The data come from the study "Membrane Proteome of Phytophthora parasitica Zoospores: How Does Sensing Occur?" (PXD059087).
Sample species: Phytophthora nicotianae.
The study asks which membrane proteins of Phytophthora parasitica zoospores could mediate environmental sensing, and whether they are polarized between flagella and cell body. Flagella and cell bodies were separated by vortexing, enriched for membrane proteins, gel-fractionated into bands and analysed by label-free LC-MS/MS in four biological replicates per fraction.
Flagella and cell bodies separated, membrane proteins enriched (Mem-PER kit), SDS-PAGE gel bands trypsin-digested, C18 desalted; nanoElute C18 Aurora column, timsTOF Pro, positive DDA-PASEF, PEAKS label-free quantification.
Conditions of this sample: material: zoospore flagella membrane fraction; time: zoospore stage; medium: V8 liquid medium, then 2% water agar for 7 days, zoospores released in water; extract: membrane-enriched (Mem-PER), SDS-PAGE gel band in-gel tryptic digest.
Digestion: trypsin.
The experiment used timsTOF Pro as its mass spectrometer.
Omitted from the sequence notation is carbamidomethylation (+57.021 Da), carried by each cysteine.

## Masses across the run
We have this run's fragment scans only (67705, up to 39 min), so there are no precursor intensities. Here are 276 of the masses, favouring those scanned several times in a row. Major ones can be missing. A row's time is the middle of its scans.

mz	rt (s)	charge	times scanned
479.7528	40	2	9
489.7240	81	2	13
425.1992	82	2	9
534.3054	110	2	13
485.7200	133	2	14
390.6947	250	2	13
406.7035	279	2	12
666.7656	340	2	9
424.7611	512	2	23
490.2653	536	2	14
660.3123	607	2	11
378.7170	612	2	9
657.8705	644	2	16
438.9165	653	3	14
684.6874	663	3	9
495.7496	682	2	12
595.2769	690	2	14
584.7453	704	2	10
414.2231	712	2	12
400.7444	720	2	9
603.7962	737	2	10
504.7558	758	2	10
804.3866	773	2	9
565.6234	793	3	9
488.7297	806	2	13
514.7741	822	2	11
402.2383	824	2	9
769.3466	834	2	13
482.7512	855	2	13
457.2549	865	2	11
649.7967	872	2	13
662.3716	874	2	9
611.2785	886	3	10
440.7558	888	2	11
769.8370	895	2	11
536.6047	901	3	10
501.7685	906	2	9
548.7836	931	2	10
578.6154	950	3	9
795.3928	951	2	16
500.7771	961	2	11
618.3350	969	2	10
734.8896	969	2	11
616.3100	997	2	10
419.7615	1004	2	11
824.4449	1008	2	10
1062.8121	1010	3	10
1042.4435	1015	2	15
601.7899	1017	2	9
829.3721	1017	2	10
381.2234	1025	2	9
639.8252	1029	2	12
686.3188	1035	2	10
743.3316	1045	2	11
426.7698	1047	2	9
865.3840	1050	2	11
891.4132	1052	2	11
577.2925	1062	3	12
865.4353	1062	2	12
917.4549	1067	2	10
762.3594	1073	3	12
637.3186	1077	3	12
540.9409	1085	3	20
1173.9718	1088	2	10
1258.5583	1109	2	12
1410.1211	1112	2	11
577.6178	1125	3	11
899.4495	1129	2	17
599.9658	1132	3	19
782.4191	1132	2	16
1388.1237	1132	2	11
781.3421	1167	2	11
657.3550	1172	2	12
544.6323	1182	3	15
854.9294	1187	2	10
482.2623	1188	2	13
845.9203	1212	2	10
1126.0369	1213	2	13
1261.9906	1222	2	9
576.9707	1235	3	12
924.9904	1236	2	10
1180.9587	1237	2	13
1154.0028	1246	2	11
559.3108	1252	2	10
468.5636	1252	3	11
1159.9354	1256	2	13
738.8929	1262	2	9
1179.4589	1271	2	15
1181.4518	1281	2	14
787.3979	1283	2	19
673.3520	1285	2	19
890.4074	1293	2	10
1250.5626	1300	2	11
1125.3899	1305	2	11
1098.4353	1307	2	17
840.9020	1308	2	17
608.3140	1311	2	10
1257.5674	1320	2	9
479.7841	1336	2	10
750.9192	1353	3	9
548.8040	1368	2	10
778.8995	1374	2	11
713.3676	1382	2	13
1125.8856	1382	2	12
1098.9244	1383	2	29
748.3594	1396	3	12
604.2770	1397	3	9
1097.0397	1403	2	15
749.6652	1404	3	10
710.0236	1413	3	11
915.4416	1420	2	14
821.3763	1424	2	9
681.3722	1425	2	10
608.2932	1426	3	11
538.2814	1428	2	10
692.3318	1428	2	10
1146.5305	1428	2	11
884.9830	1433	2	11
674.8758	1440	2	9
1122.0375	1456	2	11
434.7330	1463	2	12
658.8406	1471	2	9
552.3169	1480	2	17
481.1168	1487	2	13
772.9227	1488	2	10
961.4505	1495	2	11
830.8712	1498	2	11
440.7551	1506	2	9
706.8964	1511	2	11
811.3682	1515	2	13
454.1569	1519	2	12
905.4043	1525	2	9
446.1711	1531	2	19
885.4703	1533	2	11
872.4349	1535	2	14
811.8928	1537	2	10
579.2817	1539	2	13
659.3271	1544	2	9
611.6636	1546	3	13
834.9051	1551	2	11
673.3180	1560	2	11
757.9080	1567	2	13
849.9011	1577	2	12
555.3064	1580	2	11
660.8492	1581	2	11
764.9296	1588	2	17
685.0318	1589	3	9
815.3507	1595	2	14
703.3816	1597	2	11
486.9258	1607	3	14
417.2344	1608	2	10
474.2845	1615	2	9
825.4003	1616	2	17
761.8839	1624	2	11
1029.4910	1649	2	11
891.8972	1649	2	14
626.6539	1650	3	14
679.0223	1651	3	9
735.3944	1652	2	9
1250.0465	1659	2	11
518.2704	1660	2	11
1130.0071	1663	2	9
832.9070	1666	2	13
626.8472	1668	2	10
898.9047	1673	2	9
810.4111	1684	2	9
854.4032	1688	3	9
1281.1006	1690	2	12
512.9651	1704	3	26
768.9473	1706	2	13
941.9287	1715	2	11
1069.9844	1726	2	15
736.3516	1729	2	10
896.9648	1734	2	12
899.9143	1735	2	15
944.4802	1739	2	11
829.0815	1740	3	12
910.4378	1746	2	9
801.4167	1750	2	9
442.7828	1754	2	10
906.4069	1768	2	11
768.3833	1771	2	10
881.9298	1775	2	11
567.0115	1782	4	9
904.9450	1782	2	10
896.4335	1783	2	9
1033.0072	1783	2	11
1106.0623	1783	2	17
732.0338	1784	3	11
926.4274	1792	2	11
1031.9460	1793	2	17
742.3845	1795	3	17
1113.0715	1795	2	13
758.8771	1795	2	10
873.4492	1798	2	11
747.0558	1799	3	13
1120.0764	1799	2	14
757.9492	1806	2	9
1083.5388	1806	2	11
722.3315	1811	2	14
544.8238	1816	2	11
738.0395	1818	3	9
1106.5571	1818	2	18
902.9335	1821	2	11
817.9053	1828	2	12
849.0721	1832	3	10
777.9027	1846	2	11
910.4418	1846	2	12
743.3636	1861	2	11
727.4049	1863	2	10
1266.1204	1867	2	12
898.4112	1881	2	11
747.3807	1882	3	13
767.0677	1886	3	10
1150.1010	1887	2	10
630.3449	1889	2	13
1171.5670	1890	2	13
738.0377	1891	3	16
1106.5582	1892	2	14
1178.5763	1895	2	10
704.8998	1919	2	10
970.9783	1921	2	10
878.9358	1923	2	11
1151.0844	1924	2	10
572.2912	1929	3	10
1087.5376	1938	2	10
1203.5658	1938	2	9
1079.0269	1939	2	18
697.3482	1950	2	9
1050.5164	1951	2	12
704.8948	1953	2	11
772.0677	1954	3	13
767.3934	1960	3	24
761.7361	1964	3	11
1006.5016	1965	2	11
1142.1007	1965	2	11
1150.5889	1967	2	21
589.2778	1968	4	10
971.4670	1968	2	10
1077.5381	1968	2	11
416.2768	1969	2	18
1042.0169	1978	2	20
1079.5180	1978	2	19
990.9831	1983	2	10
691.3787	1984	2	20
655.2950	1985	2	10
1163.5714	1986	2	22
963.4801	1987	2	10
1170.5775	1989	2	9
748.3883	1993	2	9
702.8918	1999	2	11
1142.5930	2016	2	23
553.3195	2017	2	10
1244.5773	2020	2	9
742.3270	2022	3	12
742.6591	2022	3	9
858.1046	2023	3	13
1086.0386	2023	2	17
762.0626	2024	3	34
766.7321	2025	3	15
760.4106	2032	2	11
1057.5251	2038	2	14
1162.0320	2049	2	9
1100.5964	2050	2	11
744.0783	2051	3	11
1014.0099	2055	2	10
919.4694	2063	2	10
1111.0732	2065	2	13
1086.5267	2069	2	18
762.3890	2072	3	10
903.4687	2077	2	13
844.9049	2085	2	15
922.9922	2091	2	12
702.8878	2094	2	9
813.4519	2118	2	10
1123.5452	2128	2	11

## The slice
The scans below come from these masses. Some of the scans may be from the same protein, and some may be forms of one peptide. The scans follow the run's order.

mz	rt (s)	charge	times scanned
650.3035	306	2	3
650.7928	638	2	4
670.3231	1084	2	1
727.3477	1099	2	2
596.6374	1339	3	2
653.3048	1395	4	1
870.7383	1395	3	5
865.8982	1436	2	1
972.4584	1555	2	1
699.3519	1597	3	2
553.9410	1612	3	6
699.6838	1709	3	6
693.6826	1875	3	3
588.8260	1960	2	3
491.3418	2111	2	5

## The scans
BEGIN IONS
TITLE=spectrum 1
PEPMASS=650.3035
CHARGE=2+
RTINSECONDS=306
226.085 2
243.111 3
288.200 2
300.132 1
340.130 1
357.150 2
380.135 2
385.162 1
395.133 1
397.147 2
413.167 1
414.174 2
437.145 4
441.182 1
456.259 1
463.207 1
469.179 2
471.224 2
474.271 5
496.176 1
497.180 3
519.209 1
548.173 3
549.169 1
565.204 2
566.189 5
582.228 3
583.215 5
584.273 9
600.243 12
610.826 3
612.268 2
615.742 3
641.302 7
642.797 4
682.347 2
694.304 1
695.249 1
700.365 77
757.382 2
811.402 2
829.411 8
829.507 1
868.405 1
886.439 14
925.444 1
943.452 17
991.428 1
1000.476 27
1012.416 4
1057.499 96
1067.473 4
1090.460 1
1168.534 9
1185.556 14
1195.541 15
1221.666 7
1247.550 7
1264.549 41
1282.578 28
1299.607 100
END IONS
Marked peaks:
b2-NH3: 226.085
b2: 243.111
y2: 288.200
b3: 300.132
b4-NH3: 340.130
b4: 357.150
b5-NH3: 397.147
internal-GEPE: 413.167
b5: 414.174
y4-H2O: 456.259
y4: 474.271
b7-H2O: 582.228
b7-NH3: 583.215
y12-H2O^2: 584.273
b7: 600.243
prec-H2O^2: 641.302
y6-H2O: 682.347
y6: 700.365
y7-H2O: 811.402
y7: 829.411
y8: 886.439
y9-H2O: 925.444
y9: 943.452
y10: 1000.476
b11: 1012.416
y11: 1057.499
y12-NH3: 1168.534
y12: 1185.556
prec: 1299.607
Possible identities:
#1 NQGGGGEPEGELR 99%

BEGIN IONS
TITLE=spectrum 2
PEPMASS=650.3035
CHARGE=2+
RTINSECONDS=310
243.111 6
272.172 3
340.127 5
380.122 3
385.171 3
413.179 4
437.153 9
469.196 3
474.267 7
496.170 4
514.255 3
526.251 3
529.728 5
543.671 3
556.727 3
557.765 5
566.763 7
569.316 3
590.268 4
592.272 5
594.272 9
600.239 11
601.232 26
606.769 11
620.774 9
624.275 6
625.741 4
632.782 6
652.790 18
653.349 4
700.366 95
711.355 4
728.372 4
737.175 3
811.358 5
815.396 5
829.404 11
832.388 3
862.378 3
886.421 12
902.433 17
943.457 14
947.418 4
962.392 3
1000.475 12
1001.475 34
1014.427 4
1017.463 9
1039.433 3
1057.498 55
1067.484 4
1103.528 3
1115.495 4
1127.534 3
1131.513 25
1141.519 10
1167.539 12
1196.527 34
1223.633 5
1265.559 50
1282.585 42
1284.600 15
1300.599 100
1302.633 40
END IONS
The same precursor as scan 1 and at about the same time. The peaks in common include scan 1's b7, y4, y6, y7, y8, y9, y10 and y11.
Marked peaks:
b2: 243.111
b4-NH3: 340.127
y4: 474.267
internal-PEGEL: 526.251
b7: 600.239
y6: 700.366
y7: 829.404
y8: 886.421
y9: 943.457
y10: 1000.475
y11: 1057.498
y12-H2O: 1167.539
Possible identities:
#1 NQGGGGEPEGELR 99%

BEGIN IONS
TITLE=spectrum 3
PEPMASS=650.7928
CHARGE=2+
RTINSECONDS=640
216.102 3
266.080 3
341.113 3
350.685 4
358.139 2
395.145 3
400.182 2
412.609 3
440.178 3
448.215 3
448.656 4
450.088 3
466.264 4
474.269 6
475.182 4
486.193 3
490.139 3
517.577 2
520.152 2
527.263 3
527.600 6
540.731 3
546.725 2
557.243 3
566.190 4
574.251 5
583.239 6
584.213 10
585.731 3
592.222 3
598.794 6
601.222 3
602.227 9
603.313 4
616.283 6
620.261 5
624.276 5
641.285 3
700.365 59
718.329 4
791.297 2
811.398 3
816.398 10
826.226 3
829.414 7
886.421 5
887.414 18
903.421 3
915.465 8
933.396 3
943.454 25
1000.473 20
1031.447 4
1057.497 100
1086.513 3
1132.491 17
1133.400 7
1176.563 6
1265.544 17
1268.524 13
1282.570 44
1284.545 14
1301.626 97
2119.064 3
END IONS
Compared with scan 1, this peptide measures about 0.98 Da heavier. Shared peaks include that scan's y4, y6, y7, y8, y9, y10 and y11. Moved by the same mass: scan 1's b7 to 601.222.
Marked peaks:
a2: 216.102
b4-NH3: 341.113
y6^2: 350.685
b4: 358.139
y4: 474.269
b7: 601.222
y5: 603.313
y6: 700.365
y7-H2O: 811.398
y7: 829.414
y8: 886.421
y9: 943.454
y10: 1000.473
y11: 1057.497
Possible identities:
#1 NQ[Deamidated]GGGGEPEGELR 80%
#2 N[Deamidated]QGGGGEPEGELR 20%
These differ only in where the modification sits.

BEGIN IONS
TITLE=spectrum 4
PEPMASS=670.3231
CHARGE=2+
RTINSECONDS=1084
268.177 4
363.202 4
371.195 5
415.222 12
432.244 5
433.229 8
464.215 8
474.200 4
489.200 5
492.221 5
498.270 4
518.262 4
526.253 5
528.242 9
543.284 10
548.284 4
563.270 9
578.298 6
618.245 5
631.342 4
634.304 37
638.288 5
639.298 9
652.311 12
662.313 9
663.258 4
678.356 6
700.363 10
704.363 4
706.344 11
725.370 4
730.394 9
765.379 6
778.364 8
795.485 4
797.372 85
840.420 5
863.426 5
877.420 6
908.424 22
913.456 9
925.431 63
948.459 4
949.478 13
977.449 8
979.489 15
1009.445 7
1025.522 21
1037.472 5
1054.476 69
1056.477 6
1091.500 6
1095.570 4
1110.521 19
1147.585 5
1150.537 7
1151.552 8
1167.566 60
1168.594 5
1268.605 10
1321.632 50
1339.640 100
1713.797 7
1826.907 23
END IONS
Marked peaks:
internal-LEQ: 371.195
b4: 415.222
b5-NH3: 526.253
b5: 543.284
y5: 563.270
y6: 634.304
b6: 706.344
y7: 797.372
y8: 925.431
y9: 1054.476
y10-NH3: 1150.537
y10: 1167.566
y11: 1268.605
prec: 1339.640
Possible identities:
#1 ATLEQYAEAESK 99%

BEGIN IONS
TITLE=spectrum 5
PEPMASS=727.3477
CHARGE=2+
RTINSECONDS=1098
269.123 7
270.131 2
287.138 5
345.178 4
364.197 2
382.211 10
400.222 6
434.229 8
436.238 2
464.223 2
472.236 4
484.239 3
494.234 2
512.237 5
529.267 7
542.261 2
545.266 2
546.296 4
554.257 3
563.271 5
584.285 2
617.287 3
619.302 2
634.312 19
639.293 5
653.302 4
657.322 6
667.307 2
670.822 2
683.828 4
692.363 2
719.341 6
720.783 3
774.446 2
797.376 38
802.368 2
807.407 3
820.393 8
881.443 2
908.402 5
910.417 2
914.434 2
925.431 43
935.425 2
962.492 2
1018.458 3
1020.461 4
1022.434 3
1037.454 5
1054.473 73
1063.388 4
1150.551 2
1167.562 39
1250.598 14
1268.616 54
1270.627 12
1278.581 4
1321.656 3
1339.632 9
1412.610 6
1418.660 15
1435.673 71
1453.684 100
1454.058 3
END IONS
Against scan 4, this peptide measures about 114.05 Da heavier. Shared peaks include that scan's y5, y6, y7, y8, y9, y10 and y11. Moved by the same mass: scan 4's b4 to 529.267 (b5 here), b5 to 657.322 (b6 here), b6 to 820.393 (b7 here).
Marked peaks:
b3-H2O: 269.123
b3: 287.138
y3-H2O: 345.178
b4-H2O: 382.211
b4: 400.222
y4: 434.229
b5-NH3: 512.237
b5: 529.267
y5-H2O: 545.266
y5: 563.271
y10^2: 584.285
y6-NH3: 617.287
y6: 634.312
b6: 657.322
y7: 797.376
b7-H2O: 802.368
b7: 820.393
y8-NH3: 908.402
y8: 925.431
b9: 1020.461
y9-NH3: 1037.454
y9: 1054.473
y10-NH3: 1150.551
y10: 1167.562
y11-H2O: 1250.598
y11: 1268.616
y12-H2O: 1321.656
y12: 1339.632
prec: 1453.684
Possible identities:
#1 NATLEQYAEAESK 99%

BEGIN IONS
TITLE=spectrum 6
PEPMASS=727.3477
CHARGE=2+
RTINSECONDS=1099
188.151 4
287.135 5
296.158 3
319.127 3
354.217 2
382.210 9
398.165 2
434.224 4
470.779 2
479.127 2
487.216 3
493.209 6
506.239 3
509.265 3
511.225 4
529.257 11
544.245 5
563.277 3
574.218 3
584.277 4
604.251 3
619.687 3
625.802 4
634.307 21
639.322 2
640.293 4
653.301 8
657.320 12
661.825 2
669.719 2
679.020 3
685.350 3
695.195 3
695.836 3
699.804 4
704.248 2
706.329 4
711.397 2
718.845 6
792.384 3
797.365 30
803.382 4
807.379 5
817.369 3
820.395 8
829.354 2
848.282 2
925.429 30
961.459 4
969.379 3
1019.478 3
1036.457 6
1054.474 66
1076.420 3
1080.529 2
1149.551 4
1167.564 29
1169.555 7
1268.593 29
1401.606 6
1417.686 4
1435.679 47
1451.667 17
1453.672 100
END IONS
Same precursor as scan 5 and at about the same time. Recurring here: scan 5's y5, y6, y7, y8, y9, y10, y10^2 and y11.
Marked peaks:
b3: 287.135
b4-H2O: 382.210
y4: 434.224
b5: 529.257
y5: 563.277
y10^2: 584.277
y11-H2O^2: 625.802
y6: 634.307
b6-H2O: 639.322
b6-NH3: 640.293
b6: 657.320
prec-NH3^2: 718.845
a7: 792.384
y7: 797.365
b7: 820.395
y8: 925.429
y9-H2O: 1036.457
y9: 1054.474
y10-H2O: 1149.551
y10: 1167.564
y11: 1268.593
prec: 1453.672
Possible identities:
#1 NATLEQYAEAESK 99%

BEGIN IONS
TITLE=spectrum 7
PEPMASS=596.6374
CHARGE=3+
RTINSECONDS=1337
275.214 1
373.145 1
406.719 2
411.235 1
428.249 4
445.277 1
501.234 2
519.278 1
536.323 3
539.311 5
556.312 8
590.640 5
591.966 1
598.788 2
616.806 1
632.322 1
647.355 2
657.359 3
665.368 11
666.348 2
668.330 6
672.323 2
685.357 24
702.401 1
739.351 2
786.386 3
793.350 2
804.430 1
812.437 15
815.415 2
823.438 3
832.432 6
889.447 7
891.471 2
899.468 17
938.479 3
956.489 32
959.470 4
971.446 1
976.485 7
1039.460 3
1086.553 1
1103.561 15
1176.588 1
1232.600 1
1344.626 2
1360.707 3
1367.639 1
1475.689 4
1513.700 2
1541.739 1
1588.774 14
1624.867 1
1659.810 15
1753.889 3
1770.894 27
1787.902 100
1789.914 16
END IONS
Marked peaks:
y2: 275.214
y6^2: 406.719
b4: 428.249
y4: 536.323
b5: 556.312
prec-H2O^3: 590.640
y10^2: 616.806
y5-H2O: 647.355
a6: 657.359
y5: 665.368
b6-NH3: 668.330
y11-NH3^2: 672.323
b6: 685.357
y13-NH3^2: 786.386
a7: 804.430
y6: 812.437
b7: 832.432
b8: 889.447
y7: 899.468
y8-H2O: 938.479
y8: 956.489
b9: 976.485
y9: 1103.561
y10: 1232.600
y12: 1475.689
b13: 1513.700
y13: 1588.774
y14: 1659.810
prec: 1787.902
Possible identities:
#1 KAIDQEFGSFENFKK 99%

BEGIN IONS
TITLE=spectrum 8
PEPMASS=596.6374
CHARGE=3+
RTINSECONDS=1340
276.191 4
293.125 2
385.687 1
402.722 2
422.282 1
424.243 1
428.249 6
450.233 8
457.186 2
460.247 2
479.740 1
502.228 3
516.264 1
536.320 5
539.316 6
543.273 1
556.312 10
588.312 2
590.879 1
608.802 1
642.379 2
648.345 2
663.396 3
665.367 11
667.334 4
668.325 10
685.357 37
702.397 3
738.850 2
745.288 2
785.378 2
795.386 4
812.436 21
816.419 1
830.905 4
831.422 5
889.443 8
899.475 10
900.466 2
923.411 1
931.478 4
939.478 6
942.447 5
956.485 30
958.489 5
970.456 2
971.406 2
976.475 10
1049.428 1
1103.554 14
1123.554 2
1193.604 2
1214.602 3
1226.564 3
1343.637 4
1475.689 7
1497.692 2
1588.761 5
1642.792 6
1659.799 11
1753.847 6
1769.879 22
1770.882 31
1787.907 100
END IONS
Same precursor as scan 7 and at about the same time. The peaks in common include that scan's y5, y6, y7, y8, y9, y12, y13 and y14.
Marked peaks:
y3: 422.282
b4: 428.249
y7^2: 450.233
b9-H2O^2: 479.740
y4: 536.320
y9-H2O^2: 543.273
b5: 556.312
y5-NH3: 648.345
y5: 665.367
b6-H2O: 667.334
b6-NH3: 668.325
b6: 685.357
y6: 812.436
b8: 889.443
y7: 899.475
y8: 956.485
b9: 976.475
y9: 1103.554
b10: 1123.554
y10-H2O: 1214.602
y11-NH3: 1343.637
y12: 1475.689
y13: 1588.761
y14-NH3: 1642.792
y14: 1659.799
prec: 1787.907
Possible identities:
#1 KAIDQEFGSFENFKK 99%

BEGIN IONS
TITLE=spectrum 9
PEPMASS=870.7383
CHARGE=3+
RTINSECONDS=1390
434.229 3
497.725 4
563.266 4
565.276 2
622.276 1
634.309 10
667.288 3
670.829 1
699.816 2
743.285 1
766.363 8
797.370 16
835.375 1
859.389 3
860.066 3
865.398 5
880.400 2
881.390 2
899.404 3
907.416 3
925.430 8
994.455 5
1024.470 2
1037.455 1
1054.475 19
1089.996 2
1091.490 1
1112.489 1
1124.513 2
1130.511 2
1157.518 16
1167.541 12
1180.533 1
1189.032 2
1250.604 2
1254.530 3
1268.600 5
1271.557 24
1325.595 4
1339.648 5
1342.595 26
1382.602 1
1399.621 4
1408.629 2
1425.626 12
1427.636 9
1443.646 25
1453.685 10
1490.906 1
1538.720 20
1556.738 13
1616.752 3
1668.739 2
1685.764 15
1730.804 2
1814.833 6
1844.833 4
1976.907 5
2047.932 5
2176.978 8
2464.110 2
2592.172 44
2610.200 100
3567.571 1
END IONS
Against scan 5, the neutral mass is about 1156.51 Da heavier. Recurring here: that scan's y5, y6, y7, y8, y9, y10, y11 and y12. Moved by the same mass: that scan's b3 to 1443.646 (b12 here), b4 to 1556.738 (b13 here), b5 to 1685.764 (b14 here), b7 to 1976.907 (b16 here), b9 to 2176.978 (b18 here).
Marked peaks:
y4: 434.229
b8^2: 497.725
y5: 563.266
y6: 634.309
b5: 667.288
b6: 766.363
y7: 797.370
b7: 880.400
b15^2: 907.416
y8: 925.430
b8: 994.455
b17^2: 1024.470
y9-NH3: 1037.455
y9: 1054.475
b19^2: 1124.513
b9: 1157.518
y10: 1167.541
b20-NH3^2: 1180.533
b20^2: 1189.032
y11-H2O: 1250.604
b10-NH3: 1254.530
y11: 1268.600
b10: 1271.557
y12: 1339.648
b11: 1342.595
b12-H2O: 1425.626
b12: 1443.646
y13: 1453.685
b13-H2O: 1538.720
b13: 1556.738
y14: 1616.752
b14-NH3: 1668.739
b14: 1685.764
y15: 1730.804
y16: 1844.833
b16: 1976.907
b17: 2047.932
b18: 2176.978
b21: 2464.110
prec: 2610.200
Possible identities:
#1 HHQTYVNNYNATLEQYAEAESK 99%

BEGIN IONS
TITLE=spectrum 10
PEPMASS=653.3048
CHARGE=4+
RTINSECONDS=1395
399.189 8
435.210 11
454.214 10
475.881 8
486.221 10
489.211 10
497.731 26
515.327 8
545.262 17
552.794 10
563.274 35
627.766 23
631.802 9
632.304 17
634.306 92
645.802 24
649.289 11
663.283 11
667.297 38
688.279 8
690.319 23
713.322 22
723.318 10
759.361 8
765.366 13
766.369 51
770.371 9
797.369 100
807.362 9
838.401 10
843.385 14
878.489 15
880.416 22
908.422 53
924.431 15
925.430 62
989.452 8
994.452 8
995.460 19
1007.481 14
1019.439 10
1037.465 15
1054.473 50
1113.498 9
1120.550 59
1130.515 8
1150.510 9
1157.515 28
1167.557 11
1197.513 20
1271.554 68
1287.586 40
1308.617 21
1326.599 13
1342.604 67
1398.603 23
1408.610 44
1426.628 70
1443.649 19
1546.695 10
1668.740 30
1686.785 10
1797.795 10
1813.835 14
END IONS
Same neutral mass as scan 9, at another charge and at about the same time. Shared peaks include that scan's b11, b12, y5, y6, y7, y8, y9 and y10.
Marked peaks:
y7^2: 399.189
y8-H2O^2: 454.214
b4-H2O: 486.221
b8-NH3^2: 489.211
b8^2: 497.731
y5-H2O: 545.262
y5: 563.274
b10-NH3^2: 627.766
y6: 634.306
b5-H2O: 649.289
b11-NH3^2: 663.283
b5: 667.297
b12-H2O^2: 713.322
b6: 766.369
y7: 797.369
b14^2: 843.385
b7: 880.416
y8: 925.430
b8: 994.452
y9: 1054.473
b9: 1157.515
y10: 1167.557
b10: 1271.554
b11: 1342.604
b12-NH3: 1426.628
b12: 1443.649
b14-NH3: 1668.740
b15: 1813.835
Possible identities:
#1 HHQTYVNNYNATLEQYAEAESK 99%

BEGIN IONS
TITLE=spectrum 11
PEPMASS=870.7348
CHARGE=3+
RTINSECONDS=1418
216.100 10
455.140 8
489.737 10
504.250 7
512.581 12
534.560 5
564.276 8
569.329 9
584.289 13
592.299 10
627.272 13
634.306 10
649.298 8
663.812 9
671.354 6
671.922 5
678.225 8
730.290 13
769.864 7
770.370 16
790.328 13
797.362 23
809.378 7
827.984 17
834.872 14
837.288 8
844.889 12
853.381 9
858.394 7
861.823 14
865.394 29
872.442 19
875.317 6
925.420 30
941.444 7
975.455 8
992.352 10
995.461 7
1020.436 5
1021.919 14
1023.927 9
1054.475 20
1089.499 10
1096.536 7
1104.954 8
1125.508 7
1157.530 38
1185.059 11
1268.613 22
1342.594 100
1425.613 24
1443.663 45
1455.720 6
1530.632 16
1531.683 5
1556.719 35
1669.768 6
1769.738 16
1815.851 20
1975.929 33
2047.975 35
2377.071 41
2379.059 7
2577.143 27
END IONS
Same neutral mass as scan 10, in a different charge state and at about the same time. The peaks in common include that scan's b9, b11, b12, y6, y7, y8 and y9.
Marked peaks:
y10^2: 584.289
b10-H2O^2: 627.272
y6: 634.306
b5-H2O: 649.298
b13-H2O^2: 769.864
b13-NH3^2: 770.370
y7: 797.362
b14-NH3^2: 834.872
y8: 925.420
y9: 1054.475
b9: 1157.530
y11: 1268.613
b11: 1342.594
b12-H2O: 1425.613
b12: 1443.663
b13: 1556.719
b17: 2047.975
b20: 2377.071
Possible identities:
#1 HHQTYVNNYNATLEQYAEAESK 90%

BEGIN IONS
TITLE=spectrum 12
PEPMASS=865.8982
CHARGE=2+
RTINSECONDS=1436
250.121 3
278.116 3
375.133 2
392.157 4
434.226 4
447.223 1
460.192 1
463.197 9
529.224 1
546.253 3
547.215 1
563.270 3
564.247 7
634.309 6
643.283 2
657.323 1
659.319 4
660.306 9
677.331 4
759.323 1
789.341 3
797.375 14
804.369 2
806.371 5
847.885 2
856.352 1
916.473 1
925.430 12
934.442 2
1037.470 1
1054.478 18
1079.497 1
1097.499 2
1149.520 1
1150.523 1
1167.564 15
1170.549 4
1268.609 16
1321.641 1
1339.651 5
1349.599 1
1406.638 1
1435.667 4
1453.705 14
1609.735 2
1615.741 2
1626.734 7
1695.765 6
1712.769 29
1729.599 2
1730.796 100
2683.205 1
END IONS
Compared with scan 5, the neutral mass is about 277.10 Da heavier. Recurring here: scan 5's y5, y6, y7, y8, y9, y10, y11 and y12. Shifted by that mass: scan 5's b3 to 564.247 (b5 here), b4 to 677.331 (b6 here), b5 to 806.371 (b7 here), b6 to 934.442 (b8 here), b7 to 1097.499 (b9 here).
Marked peaks:
a2: 250.121
b2: 278.116
b3-NH3: 375.133
b3: 392.157
y4: 434.226
b4: 463.197
b5-NH3: 547.215
y5: 563.270
b5: 564.247
y6: 634.309
b6-H2O: 659.319
b6-NH3: 660.306
b6: 677.331
b7-NH3: 789.341
y7: 797.375
b7: 806.371
y8: 925.430
b8: 934.442
y9: 1054.478
b9-H2O: 1079.497
b9: 1097.499
b10-H2O: 1150.523
y10: 1167.564
y11: 1268.609
y12-H2O: 1321.641
y12: 1339.651
y13-H2O: 1435.667
y13: 1453.705
prec: 1730.796
Possible identities:
#1 NYNATLEQYAEAESK 99%

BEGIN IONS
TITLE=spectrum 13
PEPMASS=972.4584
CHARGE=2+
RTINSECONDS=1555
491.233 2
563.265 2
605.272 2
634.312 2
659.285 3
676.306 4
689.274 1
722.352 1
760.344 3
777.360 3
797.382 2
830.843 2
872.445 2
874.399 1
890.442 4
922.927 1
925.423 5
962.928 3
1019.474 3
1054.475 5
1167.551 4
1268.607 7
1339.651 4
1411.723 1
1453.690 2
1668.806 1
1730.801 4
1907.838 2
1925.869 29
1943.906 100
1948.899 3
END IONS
Compared with scan 12, this peptide measures about 213.12 Da heavier. Recurring here: scan 12's y6, y7, y8, y9, y10, y11, y12 and y13. Moved by the same mass: that scan's b2 to 491.233 (b4 here), b3 to 605.272 (b5 here), b4 to 676.306 (b6 here), b5 to 777.360 (b7 here), b6 to 890.442 (b8 here).
Marked peaks:
b4: 491.233
y5: 563.265
b5: 605.272
y6: 634.312
b6-NH3: 659.285
b6: 676.306
b7-NH3: 760.344
b7: 777.360
y7: 797.382
b8-H2O: 872.445
b8: 890.442
y16^2: 922.927
y8: 925.423
b9: 1019.474
y9: 1054.475
y10: 1167.551
y11: 1268.607
y12: 1339.651
y13: 1453.690
y15: 1730.801
prec: 1943.906
Possible identities:
#1 VNNYNATLEQYAEAESK 99%

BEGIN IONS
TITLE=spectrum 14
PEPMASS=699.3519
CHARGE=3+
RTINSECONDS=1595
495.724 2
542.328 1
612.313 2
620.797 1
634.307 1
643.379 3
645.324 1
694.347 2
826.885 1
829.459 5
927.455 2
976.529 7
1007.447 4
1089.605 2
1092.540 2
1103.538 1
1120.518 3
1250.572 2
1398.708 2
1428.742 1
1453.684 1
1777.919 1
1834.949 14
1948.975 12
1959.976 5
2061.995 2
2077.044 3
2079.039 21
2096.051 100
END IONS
Marked peaks:
y5: 542.328
b12^2: 634.307
y6: 643.379
y7: 829.459
y8: 976.529
b10: 1007.447
y9: 1089.605
a11: 1092.540
b11: 1120.518
b12-NH3: 1250.572
b13: 1453.684
y16: 1777.919
y17: 1834.949
y18: 1948.975
prec: 2096.051
Possible identities:
#1 FNGGGHVNHSIFWTNLAPK 90%

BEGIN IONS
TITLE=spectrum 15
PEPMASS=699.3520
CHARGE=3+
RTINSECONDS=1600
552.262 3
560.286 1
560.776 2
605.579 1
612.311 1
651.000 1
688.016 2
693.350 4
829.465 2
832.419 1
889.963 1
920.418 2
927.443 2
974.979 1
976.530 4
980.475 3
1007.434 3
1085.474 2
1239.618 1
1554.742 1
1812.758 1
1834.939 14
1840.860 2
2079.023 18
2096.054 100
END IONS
The same precursor as scan 14 and at about the same time. The peaks in common include scan 14's b10, y7, y8 and y17.
Marked peaks:
b11-NH3^2: 552.262
b11^2: 560.776
prec-H2O^3: 693.350
y7: 829.465
b9: 920.418
y18^2: 974.979
y8: 976.530
b10: 1007.434
b14: 1554.742
y17: 1834.939
prec: 2096.054
Possible identities:
#1 FNGGGHVNHSIFWTNLAPK 90%

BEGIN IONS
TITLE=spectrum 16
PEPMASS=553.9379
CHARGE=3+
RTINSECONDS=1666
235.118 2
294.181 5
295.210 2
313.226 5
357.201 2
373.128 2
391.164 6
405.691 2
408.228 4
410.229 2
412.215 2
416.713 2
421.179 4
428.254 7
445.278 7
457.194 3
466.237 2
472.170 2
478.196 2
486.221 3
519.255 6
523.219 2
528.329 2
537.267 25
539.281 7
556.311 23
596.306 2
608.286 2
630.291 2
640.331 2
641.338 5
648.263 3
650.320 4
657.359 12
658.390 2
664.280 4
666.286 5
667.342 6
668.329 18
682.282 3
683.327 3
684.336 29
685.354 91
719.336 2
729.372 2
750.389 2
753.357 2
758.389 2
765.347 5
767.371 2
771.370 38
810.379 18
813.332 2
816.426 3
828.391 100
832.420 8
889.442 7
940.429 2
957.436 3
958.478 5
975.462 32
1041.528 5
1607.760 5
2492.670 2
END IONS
Against scan 7, this peptide measures about 128.10 Da lighter. Recurring here: scan 7's b4, b5, b6, b7 and b8. Shifted by that mass: scan 7's y4 to 408.228 (y3 here), y5 to 537.267 (y4 here), y6 to 684.336 (y5 here), y7 to 771.370 (y6 here), y8 to 828.391 (y7 here).
Marked peaks:
y2: 294.181
b3-H2O: 295.210
b3: 313.226
internal-FEN: 391.164
y7-H2O^2: 405.691
y3: 408.228
b7^2: 416.713
b4: 428.254
internal-SFEN: 478.196
internal-IDQE: 486.221
y4-H2O: 519.255
y4: 537.267
b5-NH3: 539.281
b5: 556.311
a6: 657.359
b6-H2O: 667.342
b6-NH3: 668.329
y5: 684.336
b6: 685.354
y6-H2O: 753.357
y6: 771.370
y7-H2O: 810.379
y7: 828.391
b7: 832.420
b8: 889.442
y8-H2O: 957.436
b9-H2O: 958.478
y8: 975.462
Possible identities:
#1 KAIDQEFGSFENFK 99%

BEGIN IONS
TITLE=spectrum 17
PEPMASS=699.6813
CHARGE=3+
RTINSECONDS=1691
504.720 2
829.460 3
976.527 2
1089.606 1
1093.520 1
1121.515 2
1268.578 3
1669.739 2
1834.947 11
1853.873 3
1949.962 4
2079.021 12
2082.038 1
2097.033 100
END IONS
Against scan 15, this peptide measures about 0.99 Da heavier. Recurring here: that scan's y7, y8 and y17.
Marked peaks:
b10^2: 504.720
y7: 829.460
y8: 976.527
y9: 1089.606
a11: 1093.520
b11: 1121.515
b12: 1268.578
b15: 1669.739
y17: 1834.947
b17: 1853.873
y18: 1949.962
prec: 2097.033
Possible identities:
#1 FN[Deamidated]GGGHVNHSIFWTNLAPK 75%
#2 FNGGGHVN[Deamidated]HSIFWTNLAPK 5%
These differ only in where the modification sits.

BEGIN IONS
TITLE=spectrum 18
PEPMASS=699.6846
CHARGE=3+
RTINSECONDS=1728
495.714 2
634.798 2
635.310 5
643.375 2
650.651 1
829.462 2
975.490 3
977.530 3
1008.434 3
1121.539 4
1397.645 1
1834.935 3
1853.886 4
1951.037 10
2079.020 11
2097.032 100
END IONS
Against scan 15, the neutral mass is about 1.00 Da heavier. The peaks in common include that scan's y7 and y17. Moved by the same mass, divided by the ion's charge: scan 15's b10 to 1008.434, y18^2 to 975.490.
Marked peaks:
b10-H2O^2: 495.714
b12^2: 634.798
y6: 643.375
y7: 829.462
y18^2: 975.490
b10: 1008.434
y17: 1834.935
b17: 1853.886
prec: 2097.032
Possible identities:
#1 FN[Deamidated]GGGHVNHSIFWTNLAPK 75%
#2 FNGGGHVN[Deamidated]HSIFWTNLAPK 5%
These differ only in where the modification sits.

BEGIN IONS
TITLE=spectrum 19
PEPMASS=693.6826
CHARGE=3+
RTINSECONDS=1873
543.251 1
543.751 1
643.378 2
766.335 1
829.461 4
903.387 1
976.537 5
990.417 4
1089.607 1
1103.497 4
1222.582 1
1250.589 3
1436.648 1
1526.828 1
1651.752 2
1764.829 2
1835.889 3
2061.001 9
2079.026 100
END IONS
Compared with scan 14, this peptide measures about 17.01 Da lighter. The peaks in common include that scan's y6, y7, y8 and y9. Shifted by that mass: that scan's b10 to 990.417, b11 to 1103.497, b13 to 1436.648.
Marked peaks:
b11-H2O^2: 543.251
b11-NH3^2: 543.751
y6: 643.378
b8: 766.335
y7: 829.461
b9: 903.387
y8: 976.537
b10: 990.417
y9: 1089.607
b11: 1103.497
a12: 1222.582
b12: 1250.589
b13: 1436.648
y13: 1526.828
b15: 1651.752
b16: 1764.829
b17: 1835.889
prec: 2079.026
Possible identities:
#1 FN[Ammonia-loss]GGGHVNHSIFWTNLAPK 55%
#2 FNGGGHVN[Ammonia-loss]HSIFWTNLAPK 15%
These differ only in where the modification sits.

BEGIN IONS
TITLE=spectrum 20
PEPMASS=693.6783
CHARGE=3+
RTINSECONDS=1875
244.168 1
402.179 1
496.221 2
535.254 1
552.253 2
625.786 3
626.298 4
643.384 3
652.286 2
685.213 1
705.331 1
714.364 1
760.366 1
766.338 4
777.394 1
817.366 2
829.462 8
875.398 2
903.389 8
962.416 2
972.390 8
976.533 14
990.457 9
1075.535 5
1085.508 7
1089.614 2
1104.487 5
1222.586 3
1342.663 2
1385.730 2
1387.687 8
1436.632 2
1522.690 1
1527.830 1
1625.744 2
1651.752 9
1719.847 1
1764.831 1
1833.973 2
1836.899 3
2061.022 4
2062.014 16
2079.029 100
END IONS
Relative to scan 14, this peptide measures about 17.02 Da lighter. Recurring here: that scan's y6, y7, y8 and y9. Moved by the same mass, divided by the ion's charge: scan 14's b12^2 to 625.786, b13 to 1436.632.
Marked peaks:
y2: 244.168
internal-WTN: 402.179
b11^2: 552.253
b12^2: 625.786
y6: 643.384
b7: 652.286
y12^2: 714.364
b8: 766.338
b15-H2O^2: 817.366
y7: 829.462
a9: 875.398
b9: 903.389
b10-H2O: 972.390
y8: 976.533
b11-H2O: 1085.508
y9: 1089.614
b13: 1436.632
b15: 1651.752
b16: 1764.831
prec: 2079.029
Possible identities:
#1 FN[Ammonia-loss]GGGHVNHSIFWTNLAPK 55%
#2 FNGGGHVN[Ammonia-loss]HSIFWTNLAPK 10%
These differ only in where the modification sits.

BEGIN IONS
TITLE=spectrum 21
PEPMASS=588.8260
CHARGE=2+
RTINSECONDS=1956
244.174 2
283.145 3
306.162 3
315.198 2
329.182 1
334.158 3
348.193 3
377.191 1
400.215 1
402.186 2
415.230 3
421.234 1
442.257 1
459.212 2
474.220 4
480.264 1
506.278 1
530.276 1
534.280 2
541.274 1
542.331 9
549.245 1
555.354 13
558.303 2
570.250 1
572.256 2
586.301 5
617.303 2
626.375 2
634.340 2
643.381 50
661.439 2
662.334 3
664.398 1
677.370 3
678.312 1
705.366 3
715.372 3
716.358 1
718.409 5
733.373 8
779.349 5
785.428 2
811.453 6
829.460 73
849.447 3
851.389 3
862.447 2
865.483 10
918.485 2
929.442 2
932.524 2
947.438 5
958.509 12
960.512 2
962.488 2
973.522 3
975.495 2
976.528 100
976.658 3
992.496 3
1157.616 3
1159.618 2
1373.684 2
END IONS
Relative to scan 14, this peptide measures about 919.40 Da lighter. The peaks in common include that scan's y5, y6, y7 and y8.
Marked peaks:
internal-FW-CO: 306.162
internal-TNL: 329.182
internal-FW: 334.158
b3: 348.193
y7^2: 415.230
y5: 542.331
internal-FWTN: 549.245
b5-H2O: 617.303
y6: 643.381
y7-H2O: 811.453
y7: 829.460
b7: 862.447
y8-H2O: 958.509
y8: 976.528
Possible identities:
#1 SIFWTNLAPK 99%

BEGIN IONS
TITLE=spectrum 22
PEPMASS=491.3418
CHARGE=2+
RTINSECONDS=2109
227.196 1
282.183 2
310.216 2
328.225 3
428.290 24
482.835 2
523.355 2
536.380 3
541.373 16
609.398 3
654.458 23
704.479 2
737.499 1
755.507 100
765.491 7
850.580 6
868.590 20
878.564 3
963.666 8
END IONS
Marked peaks:
internal-LPA: 282.183
b3-H2O: 310.216
b3: 328.225
y4: 428.290
b5-H2O: 536.380
y5: 541.373
y6: 654.458
b7-H2O: 704.479
y7-H2O: 737.499
y7: 755.507
y8-H2O: 850.580
y8: 868.590
Possible identities:
#1 LLTLLPALK 99%

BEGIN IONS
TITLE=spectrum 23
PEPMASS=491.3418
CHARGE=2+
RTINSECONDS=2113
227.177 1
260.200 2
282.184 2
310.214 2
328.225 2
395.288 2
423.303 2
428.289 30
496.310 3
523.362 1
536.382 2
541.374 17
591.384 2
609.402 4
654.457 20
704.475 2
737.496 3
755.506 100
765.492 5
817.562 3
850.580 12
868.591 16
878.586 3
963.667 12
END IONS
The same precursor as scan 22 and at about the same time. Recurring here: that scan's b3, y4, y5, y6, y7 and y8.
Marked peaks:
b2: 227.177
y2: 260.200
internal-LPA: 282.184
b3-H2O: 310.214
b3: 328.225
b4-H2O: 423.303
y4: 428.289
b5-H2O: 536.382
y5: 541.374
y6: 654.457
b7-H2O: 704.475
y7-H2O: 737.496
y7: 755.506
b8-H2O: 817.562
y8-H2O: 850.580
y8: 868.591
Possible identities:
#1 LLTLLPALK 99%

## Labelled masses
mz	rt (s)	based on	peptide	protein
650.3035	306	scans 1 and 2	NQGGGGEPEGELR	Superoxide dismutase [Fe] (W2MI28)
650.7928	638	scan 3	NQ[Deamidated]GGGGEPEGELR (site uncertain)	Superoxide dismutase [Fe] (W2MI28)
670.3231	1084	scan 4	ATLEQYAEAESK	Superoxide dismutase [Fe] (W2MI28)
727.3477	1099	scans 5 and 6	NATLEQYAEAESK	Superoxide dismutase [Fe] (W2MI28)
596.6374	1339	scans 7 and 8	KAIDQEFGSFENFKK	Superoxide dismutase [Fe] (W2MI28)
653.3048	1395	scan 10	HHQTYVNNYNATLEQYAEAESK	Superoxide dismutase [Fe] (W2MI28)
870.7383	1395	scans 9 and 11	HHQTYVNNYNATLEQYAEAESK	Superoxide dismutase [Fe] (W2MI28)
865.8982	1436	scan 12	NYNATLEQYAEAESK	Superoxide dismutase [Fe] (W2MI28)
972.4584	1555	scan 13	VNNYNATLEQYAEAESK	Superoxide dismutase [Fe] (W2MI28)
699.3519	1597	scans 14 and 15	FNGGGHVNHSIFWTNLAPK	Superoxide dismutase [Fe] (W2MI28)
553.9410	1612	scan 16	KAIDQEFGSFENFK	Superoxide dismutase [Fe] (W2MI28)
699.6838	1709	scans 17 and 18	FN[Deamidated]GGGHVNHSIFWTNLAPK (site uncertain)	Superoxide dismutase [Fe] (W2MI28)
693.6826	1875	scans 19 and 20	FN[Ammonia-loss]GGGHVNHSIFWTNLAPK (uncertain)	Superoxide dismutase [Fe] (W2MI28), if the peptide is right
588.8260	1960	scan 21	SIFWTNLAPK	Superoxide dismutase [Fe] (W2MI28)
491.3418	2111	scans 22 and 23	LLTLLPALK	Superoxide dismutase [Fe] (W2MI28)

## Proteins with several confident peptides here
- Scans 1, 2, 3, 4, 5, 6, 7, 8, 9, 10, 11, 12, 13, 14, 15, 16, 17, 18, 21, 22 and 23: 11 peptides of Superoxide dismutase [Fe] (L914_17221, W2MI28). These scans cover residues 50-71 and 77-132 of its 302 residues. Scans 19 and 20 may belong here too.